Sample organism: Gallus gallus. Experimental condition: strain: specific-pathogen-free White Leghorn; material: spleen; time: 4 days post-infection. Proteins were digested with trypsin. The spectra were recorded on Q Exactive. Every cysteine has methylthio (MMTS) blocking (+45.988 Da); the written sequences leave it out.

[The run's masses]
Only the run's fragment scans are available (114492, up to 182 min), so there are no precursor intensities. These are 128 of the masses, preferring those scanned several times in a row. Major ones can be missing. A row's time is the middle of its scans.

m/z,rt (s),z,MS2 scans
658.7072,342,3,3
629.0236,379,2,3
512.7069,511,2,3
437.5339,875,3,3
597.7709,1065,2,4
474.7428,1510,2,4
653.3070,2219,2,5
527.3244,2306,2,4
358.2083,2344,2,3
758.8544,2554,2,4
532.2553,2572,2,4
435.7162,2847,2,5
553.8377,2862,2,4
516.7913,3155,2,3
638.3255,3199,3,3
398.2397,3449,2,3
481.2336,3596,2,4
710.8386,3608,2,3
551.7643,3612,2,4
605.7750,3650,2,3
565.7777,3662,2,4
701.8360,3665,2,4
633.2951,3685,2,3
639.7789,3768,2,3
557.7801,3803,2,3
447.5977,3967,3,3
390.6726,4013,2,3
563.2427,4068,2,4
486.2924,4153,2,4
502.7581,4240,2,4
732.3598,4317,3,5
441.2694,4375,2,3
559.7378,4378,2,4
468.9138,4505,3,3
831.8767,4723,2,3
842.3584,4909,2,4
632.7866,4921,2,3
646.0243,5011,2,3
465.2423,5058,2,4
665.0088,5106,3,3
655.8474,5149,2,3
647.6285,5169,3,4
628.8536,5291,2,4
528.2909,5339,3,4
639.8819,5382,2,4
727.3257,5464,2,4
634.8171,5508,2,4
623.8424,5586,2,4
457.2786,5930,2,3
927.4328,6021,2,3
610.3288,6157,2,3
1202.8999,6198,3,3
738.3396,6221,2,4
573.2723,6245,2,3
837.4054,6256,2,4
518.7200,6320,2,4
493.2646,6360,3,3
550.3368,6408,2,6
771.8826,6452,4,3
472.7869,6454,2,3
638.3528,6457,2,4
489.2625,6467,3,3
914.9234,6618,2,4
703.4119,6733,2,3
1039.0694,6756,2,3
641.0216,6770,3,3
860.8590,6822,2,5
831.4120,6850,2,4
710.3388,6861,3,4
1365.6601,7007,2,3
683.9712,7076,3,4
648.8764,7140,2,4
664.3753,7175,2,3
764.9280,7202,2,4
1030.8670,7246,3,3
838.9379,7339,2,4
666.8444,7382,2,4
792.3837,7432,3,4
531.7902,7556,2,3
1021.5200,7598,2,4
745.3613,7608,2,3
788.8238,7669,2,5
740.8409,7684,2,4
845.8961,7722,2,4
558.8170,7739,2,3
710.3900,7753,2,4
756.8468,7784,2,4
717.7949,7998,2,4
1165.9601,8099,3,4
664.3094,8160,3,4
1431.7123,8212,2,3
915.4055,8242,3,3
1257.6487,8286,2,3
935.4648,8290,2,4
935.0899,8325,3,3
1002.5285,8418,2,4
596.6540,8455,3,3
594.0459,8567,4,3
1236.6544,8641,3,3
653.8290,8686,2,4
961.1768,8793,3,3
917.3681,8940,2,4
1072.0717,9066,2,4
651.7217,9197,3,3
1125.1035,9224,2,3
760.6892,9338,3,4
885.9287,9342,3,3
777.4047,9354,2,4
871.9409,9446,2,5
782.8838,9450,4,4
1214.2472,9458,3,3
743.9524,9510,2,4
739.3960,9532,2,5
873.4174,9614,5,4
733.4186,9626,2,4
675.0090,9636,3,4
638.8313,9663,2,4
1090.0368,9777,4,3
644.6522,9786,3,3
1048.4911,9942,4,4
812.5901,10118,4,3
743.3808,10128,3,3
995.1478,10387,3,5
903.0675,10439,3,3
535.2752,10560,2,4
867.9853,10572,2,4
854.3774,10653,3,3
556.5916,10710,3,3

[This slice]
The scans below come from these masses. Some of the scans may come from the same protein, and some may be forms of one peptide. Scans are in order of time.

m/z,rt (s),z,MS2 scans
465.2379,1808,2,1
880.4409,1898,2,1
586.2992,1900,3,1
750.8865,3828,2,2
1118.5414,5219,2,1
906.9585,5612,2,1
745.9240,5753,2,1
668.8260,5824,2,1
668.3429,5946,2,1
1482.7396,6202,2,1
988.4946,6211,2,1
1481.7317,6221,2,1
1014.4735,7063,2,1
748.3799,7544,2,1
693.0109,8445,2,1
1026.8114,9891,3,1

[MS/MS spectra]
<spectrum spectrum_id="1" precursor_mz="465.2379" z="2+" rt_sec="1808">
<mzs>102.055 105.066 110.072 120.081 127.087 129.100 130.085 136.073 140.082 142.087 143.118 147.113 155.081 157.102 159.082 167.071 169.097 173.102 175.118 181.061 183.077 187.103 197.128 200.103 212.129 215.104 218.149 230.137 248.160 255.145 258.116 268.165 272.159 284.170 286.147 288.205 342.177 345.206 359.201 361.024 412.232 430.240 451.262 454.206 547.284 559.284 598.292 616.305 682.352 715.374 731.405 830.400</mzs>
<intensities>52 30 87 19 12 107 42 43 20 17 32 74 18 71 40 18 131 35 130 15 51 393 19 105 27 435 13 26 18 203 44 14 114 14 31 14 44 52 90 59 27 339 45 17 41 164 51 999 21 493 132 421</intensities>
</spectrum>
Candidate: VDVGEASPR
Match confidence: very high, 99%
Source protein: Aminoacyl tRNA synthetase complex interacting multifunctional protein 1 (AIMP1, A0A8V0XU23)
Labelled peaks:
mz,ion
616.305,y6
715.374,y7
215.104,b2
830.400,y8
430.240,y4
255.145,y2-NH3
559.284,y5
175.118,y1
359.201,y3
102.055,immonium E
598.292,y6-H2O
342.177,y3-NH3
412.232,y4-H2O

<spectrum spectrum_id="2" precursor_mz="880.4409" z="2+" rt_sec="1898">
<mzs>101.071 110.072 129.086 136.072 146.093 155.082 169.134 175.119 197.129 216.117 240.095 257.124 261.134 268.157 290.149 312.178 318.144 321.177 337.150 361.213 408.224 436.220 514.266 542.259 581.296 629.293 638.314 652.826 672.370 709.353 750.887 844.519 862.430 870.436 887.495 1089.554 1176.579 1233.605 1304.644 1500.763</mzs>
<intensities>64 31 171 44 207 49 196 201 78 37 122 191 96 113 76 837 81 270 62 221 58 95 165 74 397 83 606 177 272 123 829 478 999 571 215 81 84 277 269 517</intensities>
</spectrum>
Candidate: QQPVAGSSDSKPVDVSR picked at isotope +3
Match confidence: very low, 35%
Also possible: Q[Deamidated]QPVAGSSDSKPVDVSR picked at isotope +2 (very low, 25%); QQ[Deamidated]PVAGSSDSKPVDVSR picked at isotope +2 (very low, 25%)
Source protein: Aminoacyl tRNA synthetase complex interacting multifunctional protein 1 (AIMP1, A0A8V0XU23)
Labelled peaks (best match):
mz,ion
750.887,y15++
870.436,p-NH3++
1500.763,y15
1233.605,y12
672.370,y6
1304.644,y13
887.495,y8
175.119,y1
169.134,PV-CO internal
257.124,b2
652.826,y13++
240.095,b2-NH3
436.220,b4-NH3
1176.579,y11
1089.554,y10
197.129,PV internal
101.071,a1
337.150,b3-NH3

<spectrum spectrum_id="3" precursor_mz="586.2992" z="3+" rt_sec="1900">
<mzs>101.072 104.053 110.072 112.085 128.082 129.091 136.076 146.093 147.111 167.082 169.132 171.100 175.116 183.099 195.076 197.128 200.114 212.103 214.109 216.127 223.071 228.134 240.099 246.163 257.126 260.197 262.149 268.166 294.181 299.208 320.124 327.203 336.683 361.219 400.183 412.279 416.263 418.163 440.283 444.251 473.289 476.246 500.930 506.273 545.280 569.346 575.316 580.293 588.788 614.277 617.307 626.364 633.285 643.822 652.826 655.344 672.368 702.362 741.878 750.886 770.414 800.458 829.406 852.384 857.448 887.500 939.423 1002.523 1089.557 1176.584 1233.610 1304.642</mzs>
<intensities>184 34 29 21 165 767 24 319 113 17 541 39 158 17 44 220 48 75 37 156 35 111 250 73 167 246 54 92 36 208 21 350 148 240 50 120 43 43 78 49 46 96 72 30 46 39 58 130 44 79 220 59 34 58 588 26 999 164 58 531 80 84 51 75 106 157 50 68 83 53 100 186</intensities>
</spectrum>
Candidate: QQPVAGSSDSKPVDVSR
Match confidence: very high, 99%
Source protein: Aminoacyl tRNA synthetase complex interacting multifunctional protein 1 (AIMP1, A0A8V0XU23)
Labelled peaks:
mz,ion
672.368,y6
652.826,y13++
169.132,PV-CO internal
750.886,y15++
240.099,b2-NH3
361.219,y3
197.128,PV internal
617.307,y12++
1304.642,y13
101.072,a1
257.126,b2
702.362,y14++
175.116,y1
887.500,y8
336.683,y6++
580.293,p-H2O+++
228.134,VAG internal
1233.610,y12
476.246,y4
268.166,PVA internal
800.458,y7
1089.557,y10
852.384,b9-H2O
500.930,y15+++
1002.523,y9
575.316,y5
643.822,y13-H2O++
741.878,y15-H2O++
262.149,y2
1176.584,y11
939.423,b10-H2O
444.251,y8++
545.280,y10++
506.273,b5-H2O
655.344,y6-NH3

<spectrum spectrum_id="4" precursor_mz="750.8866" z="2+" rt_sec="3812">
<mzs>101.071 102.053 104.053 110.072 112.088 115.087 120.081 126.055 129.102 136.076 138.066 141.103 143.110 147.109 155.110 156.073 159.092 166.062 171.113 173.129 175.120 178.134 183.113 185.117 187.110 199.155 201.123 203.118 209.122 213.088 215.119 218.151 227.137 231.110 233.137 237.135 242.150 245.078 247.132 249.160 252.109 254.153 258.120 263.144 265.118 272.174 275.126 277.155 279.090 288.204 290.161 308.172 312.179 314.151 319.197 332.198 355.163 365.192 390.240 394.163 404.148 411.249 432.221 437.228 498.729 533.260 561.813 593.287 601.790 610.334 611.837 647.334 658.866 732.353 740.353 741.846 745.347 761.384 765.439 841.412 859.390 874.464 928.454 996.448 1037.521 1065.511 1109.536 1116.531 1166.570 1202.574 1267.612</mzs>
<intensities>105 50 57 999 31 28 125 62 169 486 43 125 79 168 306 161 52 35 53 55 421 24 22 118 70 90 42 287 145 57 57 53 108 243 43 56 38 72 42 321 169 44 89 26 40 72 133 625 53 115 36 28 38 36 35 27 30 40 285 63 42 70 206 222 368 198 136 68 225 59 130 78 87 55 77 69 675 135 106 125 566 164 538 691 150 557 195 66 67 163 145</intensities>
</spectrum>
Candidate: YLLIHNPTDQER picked at isotope +2
Match confidence: very high, 99%
Source protein: Alpha-mannosidase (MAN2A1, A0A8V0Y7C8)
Labelled peaks:
mz,ion
110.072,immonium H
996.448,y8
745.347,y6
277.155,b2
859.390,y7
136.076,immonium Y
175.120,y1
498.729,y8++
249.160,a2
390.240,b3
432.221,y3
1109.536,y9
252.109,HN internal
101.071,immonium Q
365.192,IHN internal
112.088,immonium R-NH3

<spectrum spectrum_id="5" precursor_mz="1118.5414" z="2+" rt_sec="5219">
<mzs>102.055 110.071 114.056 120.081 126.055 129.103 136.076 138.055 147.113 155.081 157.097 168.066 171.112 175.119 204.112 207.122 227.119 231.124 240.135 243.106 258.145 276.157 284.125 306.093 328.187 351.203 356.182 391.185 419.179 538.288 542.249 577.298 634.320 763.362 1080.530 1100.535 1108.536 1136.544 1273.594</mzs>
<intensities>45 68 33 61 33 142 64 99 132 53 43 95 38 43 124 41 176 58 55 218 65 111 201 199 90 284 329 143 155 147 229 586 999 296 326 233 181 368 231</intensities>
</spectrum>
Candidate: VGCIITAEKHPDADSLYVEK picked at isotope +2
Match confidence: high, 90%
Source protein: Aminoacyl tRNA synthetase complex interacting multifunctional protein 1 (AIMP1, A0A8V0XU23)
Labelled peaks:
mz,ion
1136.544,y10
1080.530,b10-H2O
1273.594,y11
284.125,PDA internal
306.093,b3
1108.536,p-H2O++
419.179,b4
538.288,y4
391.185,a4
129.103,a2
147.113,y1
276.157,y2
110.071,immonium H
258.145,y2-H2O
136.076,immonium Y
102.055,immonium E
157.097,b2

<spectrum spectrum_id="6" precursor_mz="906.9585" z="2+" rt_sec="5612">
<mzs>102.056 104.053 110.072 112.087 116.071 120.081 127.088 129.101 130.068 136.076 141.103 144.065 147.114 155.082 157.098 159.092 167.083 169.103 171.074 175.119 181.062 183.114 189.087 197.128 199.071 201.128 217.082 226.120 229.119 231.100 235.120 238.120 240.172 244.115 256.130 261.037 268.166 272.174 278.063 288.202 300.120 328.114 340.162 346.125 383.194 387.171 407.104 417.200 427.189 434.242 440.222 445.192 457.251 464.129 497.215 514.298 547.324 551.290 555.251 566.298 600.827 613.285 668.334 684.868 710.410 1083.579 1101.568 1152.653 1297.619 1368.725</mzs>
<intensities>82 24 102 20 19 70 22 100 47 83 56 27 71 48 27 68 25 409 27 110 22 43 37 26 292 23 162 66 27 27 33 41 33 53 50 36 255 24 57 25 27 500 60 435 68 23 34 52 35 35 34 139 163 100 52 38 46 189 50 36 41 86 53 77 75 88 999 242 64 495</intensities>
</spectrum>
Candidate: DTEVPAVPQNSQLTWK
Match confidence: very high, 99%
Source protein: Striatin 3 (STRN3, A0A1D5PSR0)
Labelled peaks:
mz,ion
1101.568,y9
328.114,b3-H2O
1368.725,y12
346.125,b3
199.071,b2-H2O
268.166,VPA internal
551.290,y9++
217.082,b2
445.192,b4
129.101,y1-H2O
613.285,b6
102.056,immonium E
684.868,y12++
147.114,y1
159.092,immonium W
226.120,PQ internal
340.162,PQN internal
668.334,PQNSQL internal
417.200,a4
555.251,PQNSQ internal
547.324,y4
600.827,y10++
189.087,a2
427.189,b4-H2O
434.242,y3
229.119,EV internal
231.100,TE internal
197.128,VP internal

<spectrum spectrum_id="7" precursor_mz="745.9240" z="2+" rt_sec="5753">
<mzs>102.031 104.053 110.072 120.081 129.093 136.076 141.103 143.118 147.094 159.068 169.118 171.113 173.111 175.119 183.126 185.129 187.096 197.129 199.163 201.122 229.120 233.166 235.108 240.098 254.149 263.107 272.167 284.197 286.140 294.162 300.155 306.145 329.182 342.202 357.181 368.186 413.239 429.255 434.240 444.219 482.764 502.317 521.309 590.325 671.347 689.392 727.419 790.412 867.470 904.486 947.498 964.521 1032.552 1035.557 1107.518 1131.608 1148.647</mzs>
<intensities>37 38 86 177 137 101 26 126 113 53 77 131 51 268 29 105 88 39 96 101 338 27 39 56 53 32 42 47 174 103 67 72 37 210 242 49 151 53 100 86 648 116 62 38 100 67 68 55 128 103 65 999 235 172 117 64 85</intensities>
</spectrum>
Candidate: VEILAPPVGAVPGDR picked at isotope +1
Match confidence: very high, 99%
Source protein: Aminoacyl tRNA synthetase complex interacting multifunctional protein 1 (AIMP1, A0A8V0XU23)
Labelled peaks:
mz,ion
964.521,y10
482.764,y10++
229.120,b2
175.119,y1
342.202,b3
1035.557,y11
171.113,AV internal
867.470,y9
143.118,AV-CO internal
185.129,LA internal
201.122,a2
434.240,y9++
671.347,y7
444.219,y4
1148.647,y12
947.498,y10-NH3
1131.608,y12-NH3
521.309,PPVGAV internal
254.149,PVG internal
197.129,PV internal

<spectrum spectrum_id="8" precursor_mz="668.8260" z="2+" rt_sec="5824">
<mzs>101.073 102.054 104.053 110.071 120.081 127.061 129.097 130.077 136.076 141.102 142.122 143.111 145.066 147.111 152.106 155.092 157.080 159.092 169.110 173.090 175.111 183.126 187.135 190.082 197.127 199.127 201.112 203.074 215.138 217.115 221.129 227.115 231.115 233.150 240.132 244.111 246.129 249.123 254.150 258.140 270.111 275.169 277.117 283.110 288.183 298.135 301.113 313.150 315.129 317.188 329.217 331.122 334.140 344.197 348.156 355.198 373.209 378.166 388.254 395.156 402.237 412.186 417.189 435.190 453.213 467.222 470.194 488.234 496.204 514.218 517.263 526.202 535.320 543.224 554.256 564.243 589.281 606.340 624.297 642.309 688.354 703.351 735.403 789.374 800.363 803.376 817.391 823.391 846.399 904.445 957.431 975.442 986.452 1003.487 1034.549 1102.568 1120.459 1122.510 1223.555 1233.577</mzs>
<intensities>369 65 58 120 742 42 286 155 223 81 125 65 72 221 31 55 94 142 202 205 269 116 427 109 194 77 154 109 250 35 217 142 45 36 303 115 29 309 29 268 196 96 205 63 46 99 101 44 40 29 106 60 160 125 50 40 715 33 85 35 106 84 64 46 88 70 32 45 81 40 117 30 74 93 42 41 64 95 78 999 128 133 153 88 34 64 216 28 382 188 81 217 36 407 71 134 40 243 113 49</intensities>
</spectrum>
Candidate: ITFEGFPGDPEK
Match confidence: very high, 99%
Source protein: Aminoacyl tRNA synthetase complex interacting multifunctional protein 1 (AIMP1, A0A8V0XU23)
Labelled peaks:
mz,ion
642.309,y6
120.081,immonium F
373.209,y3
846.399,y8
215.138,b2
1122.510,y10
147.111,y1
975.442,y9
197.127,b2-H2O
334.140,FEG internal
344.197,b3-H2O
1223.555,y11
789.374,y7
496.204,PGDPE internal
957.431,y9-H2O
624.297,y6-H2O
102.054,immonium E
435.190,TFEG internal
488.234,y4
355.198,y3-H2O
378.166,TFE internal
Likely interfering peptide: LSGVPAENMVVTDVYNHR, charge 3, m/z 667.67; its peaks: y4 589.281, y5 688.354, y6 803.376, y9 1102.568

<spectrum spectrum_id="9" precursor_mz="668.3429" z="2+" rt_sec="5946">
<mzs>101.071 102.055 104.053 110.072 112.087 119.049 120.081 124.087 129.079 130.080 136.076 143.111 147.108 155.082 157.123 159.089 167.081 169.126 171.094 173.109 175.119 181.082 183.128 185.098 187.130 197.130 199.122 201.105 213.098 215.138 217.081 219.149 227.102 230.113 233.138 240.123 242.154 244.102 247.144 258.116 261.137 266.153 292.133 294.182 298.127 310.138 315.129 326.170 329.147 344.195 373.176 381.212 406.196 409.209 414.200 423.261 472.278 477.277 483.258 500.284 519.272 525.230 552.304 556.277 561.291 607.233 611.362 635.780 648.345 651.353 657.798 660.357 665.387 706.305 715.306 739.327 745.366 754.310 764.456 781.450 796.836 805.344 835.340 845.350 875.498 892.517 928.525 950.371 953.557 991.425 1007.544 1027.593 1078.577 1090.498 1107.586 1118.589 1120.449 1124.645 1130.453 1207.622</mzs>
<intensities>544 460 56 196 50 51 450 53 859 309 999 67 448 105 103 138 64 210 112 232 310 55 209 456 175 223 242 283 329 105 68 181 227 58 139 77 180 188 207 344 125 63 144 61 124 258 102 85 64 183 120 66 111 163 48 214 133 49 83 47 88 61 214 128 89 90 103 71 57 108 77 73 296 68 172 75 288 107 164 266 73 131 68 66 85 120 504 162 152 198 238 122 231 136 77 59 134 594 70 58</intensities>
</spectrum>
Candidate: GAEADQVIEYLK
Match confidence: very high, 99%
Source protein: Aminoacyl tRNA synthetase complex interacting multifunctional protein 1 (AIMP1, A0A8V0XU23)
Labelled peaks:
mz,ion
136.076,immonium Y
101.071,a2
102.055,immonium E
665.387,y5
1007.544,y8
1078.577,y9
423.261,y3
552.304,y4
764.456,y6
892.517,y7
329.147,b4
1207.622,y10
230.113,a3
Likely interfering peptide: DPPVFIPAPVER, charge 2, m/z 668.87; its peaks: y1 175.119, b3 310.138, b4 409.209, y4 500.284, b5 556.277, y8 928.525, y9 1027.593, y10 1124.645

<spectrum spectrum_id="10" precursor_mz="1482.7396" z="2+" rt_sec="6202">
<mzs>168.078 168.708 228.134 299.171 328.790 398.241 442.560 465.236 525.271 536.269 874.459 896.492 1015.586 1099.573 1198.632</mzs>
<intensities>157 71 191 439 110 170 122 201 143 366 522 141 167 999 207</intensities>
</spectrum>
Candidate: QVAVPSGTTVSTASFSEDVPQPAAVASSGSK picked at isotope +2
Match confidence: high, 90%
Source protein: Aminoacyl tRNA synthetase complex interacting multifunctional protein 1 (AIMP1, A0A8V0XU23)
Labelled peaks:
mz,ion
1099.573,y12
874.459,y10
299.171,b3
536.269,y6
1198.632,y13
465.236,y5
228.134,b2
398.241,b4

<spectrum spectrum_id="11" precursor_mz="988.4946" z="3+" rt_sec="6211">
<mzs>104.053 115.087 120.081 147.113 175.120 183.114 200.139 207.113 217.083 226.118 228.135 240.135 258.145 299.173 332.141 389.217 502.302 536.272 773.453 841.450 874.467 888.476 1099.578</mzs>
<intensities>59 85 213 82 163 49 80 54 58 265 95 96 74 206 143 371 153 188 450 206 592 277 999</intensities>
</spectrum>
Candidate: QVAVPSGTTVSTASFSEDVPQPAAVASSGSK picked at isotope +1
Match confidence: low, 60%
Source protein: Aminoacyl tRNA synthetase complex interacting multifunctional protein 1 (AIMP1, A0A8V0XU23), if the peptide is right
Labelled peaks:
mz,ion
1099.578,y12
874.467,y10
226.118,PQ internal
120.081,immonium F
299.173,b3
841.450,b9
536.272,y6
240.135,PAA internal
228.135,b2
147.113,y1
200.139,a2
258.145,VAS internal
217.083,SE internal

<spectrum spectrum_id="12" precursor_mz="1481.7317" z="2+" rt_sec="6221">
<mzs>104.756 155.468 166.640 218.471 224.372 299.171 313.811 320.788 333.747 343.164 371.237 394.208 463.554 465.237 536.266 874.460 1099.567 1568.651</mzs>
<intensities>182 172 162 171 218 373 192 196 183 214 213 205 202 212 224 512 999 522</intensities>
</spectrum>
Candidate: QVAVPSGTTVSTASFSEDVPQPAAVASSGSK
Match confidence: low, 60%
Source protein: Aminoacyl tRNA synthetase complex interacting multifunctional protein 1 (AIMP1, A0A8V0XU23), if the peptide is right
Labelled peaks:
mz,ion
1099.567,y12
874.460,y10
299.171,b3
536.266,y6
465.237,y5
394.208,PQPA internal

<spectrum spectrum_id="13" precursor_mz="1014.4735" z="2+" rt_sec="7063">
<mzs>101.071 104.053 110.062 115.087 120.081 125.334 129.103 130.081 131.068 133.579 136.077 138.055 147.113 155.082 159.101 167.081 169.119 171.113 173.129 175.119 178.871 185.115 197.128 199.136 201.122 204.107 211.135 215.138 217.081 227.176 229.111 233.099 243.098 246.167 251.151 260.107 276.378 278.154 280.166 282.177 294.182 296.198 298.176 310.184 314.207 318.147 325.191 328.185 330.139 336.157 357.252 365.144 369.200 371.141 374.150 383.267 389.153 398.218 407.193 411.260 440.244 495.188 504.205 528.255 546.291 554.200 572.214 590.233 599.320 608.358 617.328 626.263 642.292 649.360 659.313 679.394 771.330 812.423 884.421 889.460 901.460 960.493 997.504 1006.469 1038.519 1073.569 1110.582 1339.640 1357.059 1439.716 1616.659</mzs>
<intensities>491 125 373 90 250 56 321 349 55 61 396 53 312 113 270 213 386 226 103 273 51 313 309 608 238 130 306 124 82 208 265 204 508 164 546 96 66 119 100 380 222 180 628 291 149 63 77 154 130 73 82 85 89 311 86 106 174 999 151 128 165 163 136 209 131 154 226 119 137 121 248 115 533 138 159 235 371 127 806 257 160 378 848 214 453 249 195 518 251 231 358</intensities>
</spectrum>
Candidate: EMQNSVDNIILENSYMK
Match confidence: very high, 99%
Source protein: Alpha-mannosidase (MAN2A1, A0A8V0Y7C8)
Labelled peaks:
mz,ion
997.504,y8
884.421,y7
642.292,y5
1339.640,y11
101.071,immonium Q
136.077,immonium Y
771.330,y6
129.103,y1-H2O
147.113,y1
371.141,b3-H2O
572.214,b5-H2O
528.255,y4
233.099,a2
1110.582,y9
389.153,b3
330.139,QNS internal
104.053,immonium M
590.233,b5
278.154,y2
374.150,MQN internal
365.144,NSY internal

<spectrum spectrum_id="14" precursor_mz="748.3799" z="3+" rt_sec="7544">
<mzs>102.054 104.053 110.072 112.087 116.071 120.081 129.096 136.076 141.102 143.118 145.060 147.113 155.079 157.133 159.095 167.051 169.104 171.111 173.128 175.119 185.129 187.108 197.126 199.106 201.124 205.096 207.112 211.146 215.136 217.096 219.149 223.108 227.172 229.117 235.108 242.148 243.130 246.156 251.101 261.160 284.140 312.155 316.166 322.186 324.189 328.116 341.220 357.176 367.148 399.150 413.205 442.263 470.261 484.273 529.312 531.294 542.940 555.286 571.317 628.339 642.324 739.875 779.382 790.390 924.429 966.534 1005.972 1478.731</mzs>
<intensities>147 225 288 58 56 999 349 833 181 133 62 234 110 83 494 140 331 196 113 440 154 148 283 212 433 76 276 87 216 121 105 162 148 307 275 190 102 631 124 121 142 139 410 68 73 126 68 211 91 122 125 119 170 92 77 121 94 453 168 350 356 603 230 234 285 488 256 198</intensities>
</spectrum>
Candidate: FSVESLTPASLSLMHSPPDAR picked at isotope +1
Match confidence: high, 90%
Source protein: Alpha-mannosidase (MAN2A1, A0A8V0Y7C8)
Labelled peaks:
mz,ion
120.081,immonium F
246.156,y2
739.875,y14++
555.286,y5
175.119,y1
316.166,b3-H2O
642.324,y6
110.072,immonium H
207.112,a2
235.108,b2
790.390,y15++
779.382,y7
104.053,immonium M
357.176,TPAS internal
1478.731,y14
102.054,immonium E
217.096,b2-H2O
112.087,immonium R-NH3

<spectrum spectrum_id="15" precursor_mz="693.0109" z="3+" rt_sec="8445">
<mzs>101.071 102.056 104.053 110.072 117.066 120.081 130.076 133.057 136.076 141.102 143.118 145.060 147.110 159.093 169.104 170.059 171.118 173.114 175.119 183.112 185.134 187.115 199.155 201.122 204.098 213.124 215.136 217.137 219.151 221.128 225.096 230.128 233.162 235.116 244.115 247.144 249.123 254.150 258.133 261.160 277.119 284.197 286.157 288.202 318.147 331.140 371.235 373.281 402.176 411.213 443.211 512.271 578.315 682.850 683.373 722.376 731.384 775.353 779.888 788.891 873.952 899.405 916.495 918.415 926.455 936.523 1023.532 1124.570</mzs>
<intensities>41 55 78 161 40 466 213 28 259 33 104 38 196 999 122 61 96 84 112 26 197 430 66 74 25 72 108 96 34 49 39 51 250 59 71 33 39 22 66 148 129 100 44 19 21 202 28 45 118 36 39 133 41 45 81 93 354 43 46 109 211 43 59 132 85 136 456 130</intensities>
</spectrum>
Candidate: SGWAVDPFGHSPTMAYLLK
Match confidence: very high, 99%
Source protein: Alpha-mannosidase (MAN2A1, A0A8V0Y7C8)
Labelled peaks:
mz,ion
159.093,immonium W
120.081,immonium F
731.384,y13++
136.076,immonium Y
873.952,y16++
331.140,b3
110.072,immonium H
936.523,y8
512.271,y9++
402.176,b4
788.891,y14++
722.376,y13-H2O++
104.053,immonium M
779.888,y14-H2O++
682.850,y12++
373.281,y3
899.405,b9-H2O
117.066,a2
225.096,HS internal
145.060,b2

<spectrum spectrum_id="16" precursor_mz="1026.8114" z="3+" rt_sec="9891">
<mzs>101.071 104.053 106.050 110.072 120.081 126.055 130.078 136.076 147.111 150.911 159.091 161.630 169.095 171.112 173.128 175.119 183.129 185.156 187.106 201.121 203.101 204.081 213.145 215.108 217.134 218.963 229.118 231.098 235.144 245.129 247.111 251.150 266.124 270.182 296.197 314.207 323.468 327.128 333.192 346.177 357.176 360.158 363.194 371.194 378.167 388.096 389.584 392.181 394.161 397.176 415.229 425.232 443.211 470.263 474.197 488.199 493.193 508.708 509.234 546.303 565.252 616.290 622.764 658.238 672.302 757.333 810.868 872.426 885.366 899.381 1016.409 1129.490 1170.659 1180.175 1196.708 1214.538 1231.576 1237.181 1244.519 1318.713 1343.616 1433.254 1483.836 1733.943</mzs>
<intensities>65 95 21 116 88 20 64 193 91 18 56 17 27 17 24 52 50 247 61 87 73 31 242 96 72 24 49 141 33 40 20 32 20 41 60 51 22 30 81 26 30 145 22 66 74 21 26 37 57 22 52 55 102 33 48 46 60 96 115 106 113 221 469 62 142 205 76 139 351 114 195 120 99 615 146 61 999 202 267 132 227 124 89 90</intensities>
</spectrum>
Candidate: SGSHSSDVQMLDVYDILPFDNPDGGVWK
Match confidence: high, 90%
Source protein: Alpha-mannosidase (MAN2A1, A0A8V0Y7C8)
Labelled peaks:
mz,ion
1231.576,y11
622.764,b12++
885.366,b9
1244.519,b12
616.290,y11++
1016.409,b10
136.076,immonium Y
360.158,MLD internal
672.302,b13++
872.426,y8
1129.490,b11
110.072,immonium H
565.252,b11++
546.303,y5
508.708,b10++
104.053,immonium M
147.111,y1
120.081,immonium F
333.192,y2
378.167,DVY internal
101.071,immonium Q
658.238,b7
1214.538,y11-NH3
493.193,DVYD internal
159.091,immonium W
415.229,y3-NH3
229.118,LD internal
474.197,PFDN internal
245.129,ML internal
392.181,YDI internal
327.128,DNP internal

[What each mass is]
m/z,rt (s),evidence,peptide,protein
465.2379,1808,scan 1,VDVGEASPR,AIMP1
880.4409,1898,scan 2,QQPVAGSSDSKPVDVSR picked at isotope +3 (uncertain),AIMP1
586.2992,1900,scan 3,QQPVAGSSDSKPVDVSR,AIMP1
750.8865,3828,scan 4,YLLIHNPTDQER picked at isotope +2,MAN2A1
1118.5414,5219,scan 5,VGCIITAEKHPDADSLYVEK picked at isotope +2,AIMP1
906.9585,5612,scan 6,DTEVPAVPQNSQLTWK,STRN3
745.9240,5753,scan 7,VEILAPPVGAVPGDR picked at isotope +1,AIMP1
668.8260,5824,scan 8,ITFEGFPGDPEK,AIMP1
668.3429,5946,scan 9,GAEADQVIEYLK,AIMP1
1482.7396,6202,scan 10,QVAVPSGTTVSTASFSEDVPQPAAVASSGSK picked at isotope +2,AIMP1
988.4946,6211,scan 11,QVAVPSGTTVSTASFSEDVPQPAAVASSGSK picked at isotope +1 (uncertain),"AIMP1, if the peptide is right"
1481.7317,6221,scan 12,QVAVPSGTTVSTASFSEDVPQPAAVASSGSK (uncertain),"AIMP1, if the peptide is right"
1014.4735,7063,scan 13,EMQNSVDNIILENSYMK,MAN2A1
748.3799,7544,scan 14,FSVESLTPASLSLMHSPPDAR picked at isotope +1,MAN2A1
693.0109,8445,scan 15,SGWAVDPFGHSPTMAYLLK,MAN2A1
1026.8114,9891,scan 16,SGSHSSDVQMLDVYDILPFDNPDGGVWK,MAN2A1

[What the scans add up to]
- Scans 1, 2, 3, 5, 7, 8, 9 and 10: 7 peptides of Aminoacyl tRNA synthetase complex interacting multifunctional protein 1 (AIMP1, A0A8V0XU23). These scans cover residues 48-59, 110-140, 167-183, 188-216 and 265-291 of its 341 residues. Scans 11 and 12 may belong here too.
- Scans 4, 13, 14, 15 and 16: 5 peptides of Alpha-mannosidase (MAN2A1, A0A8V0Y7C8). These scans cover residues 124-151, 286-304, 652-663, 758-774 and 1113-1133 of its 1153 residues.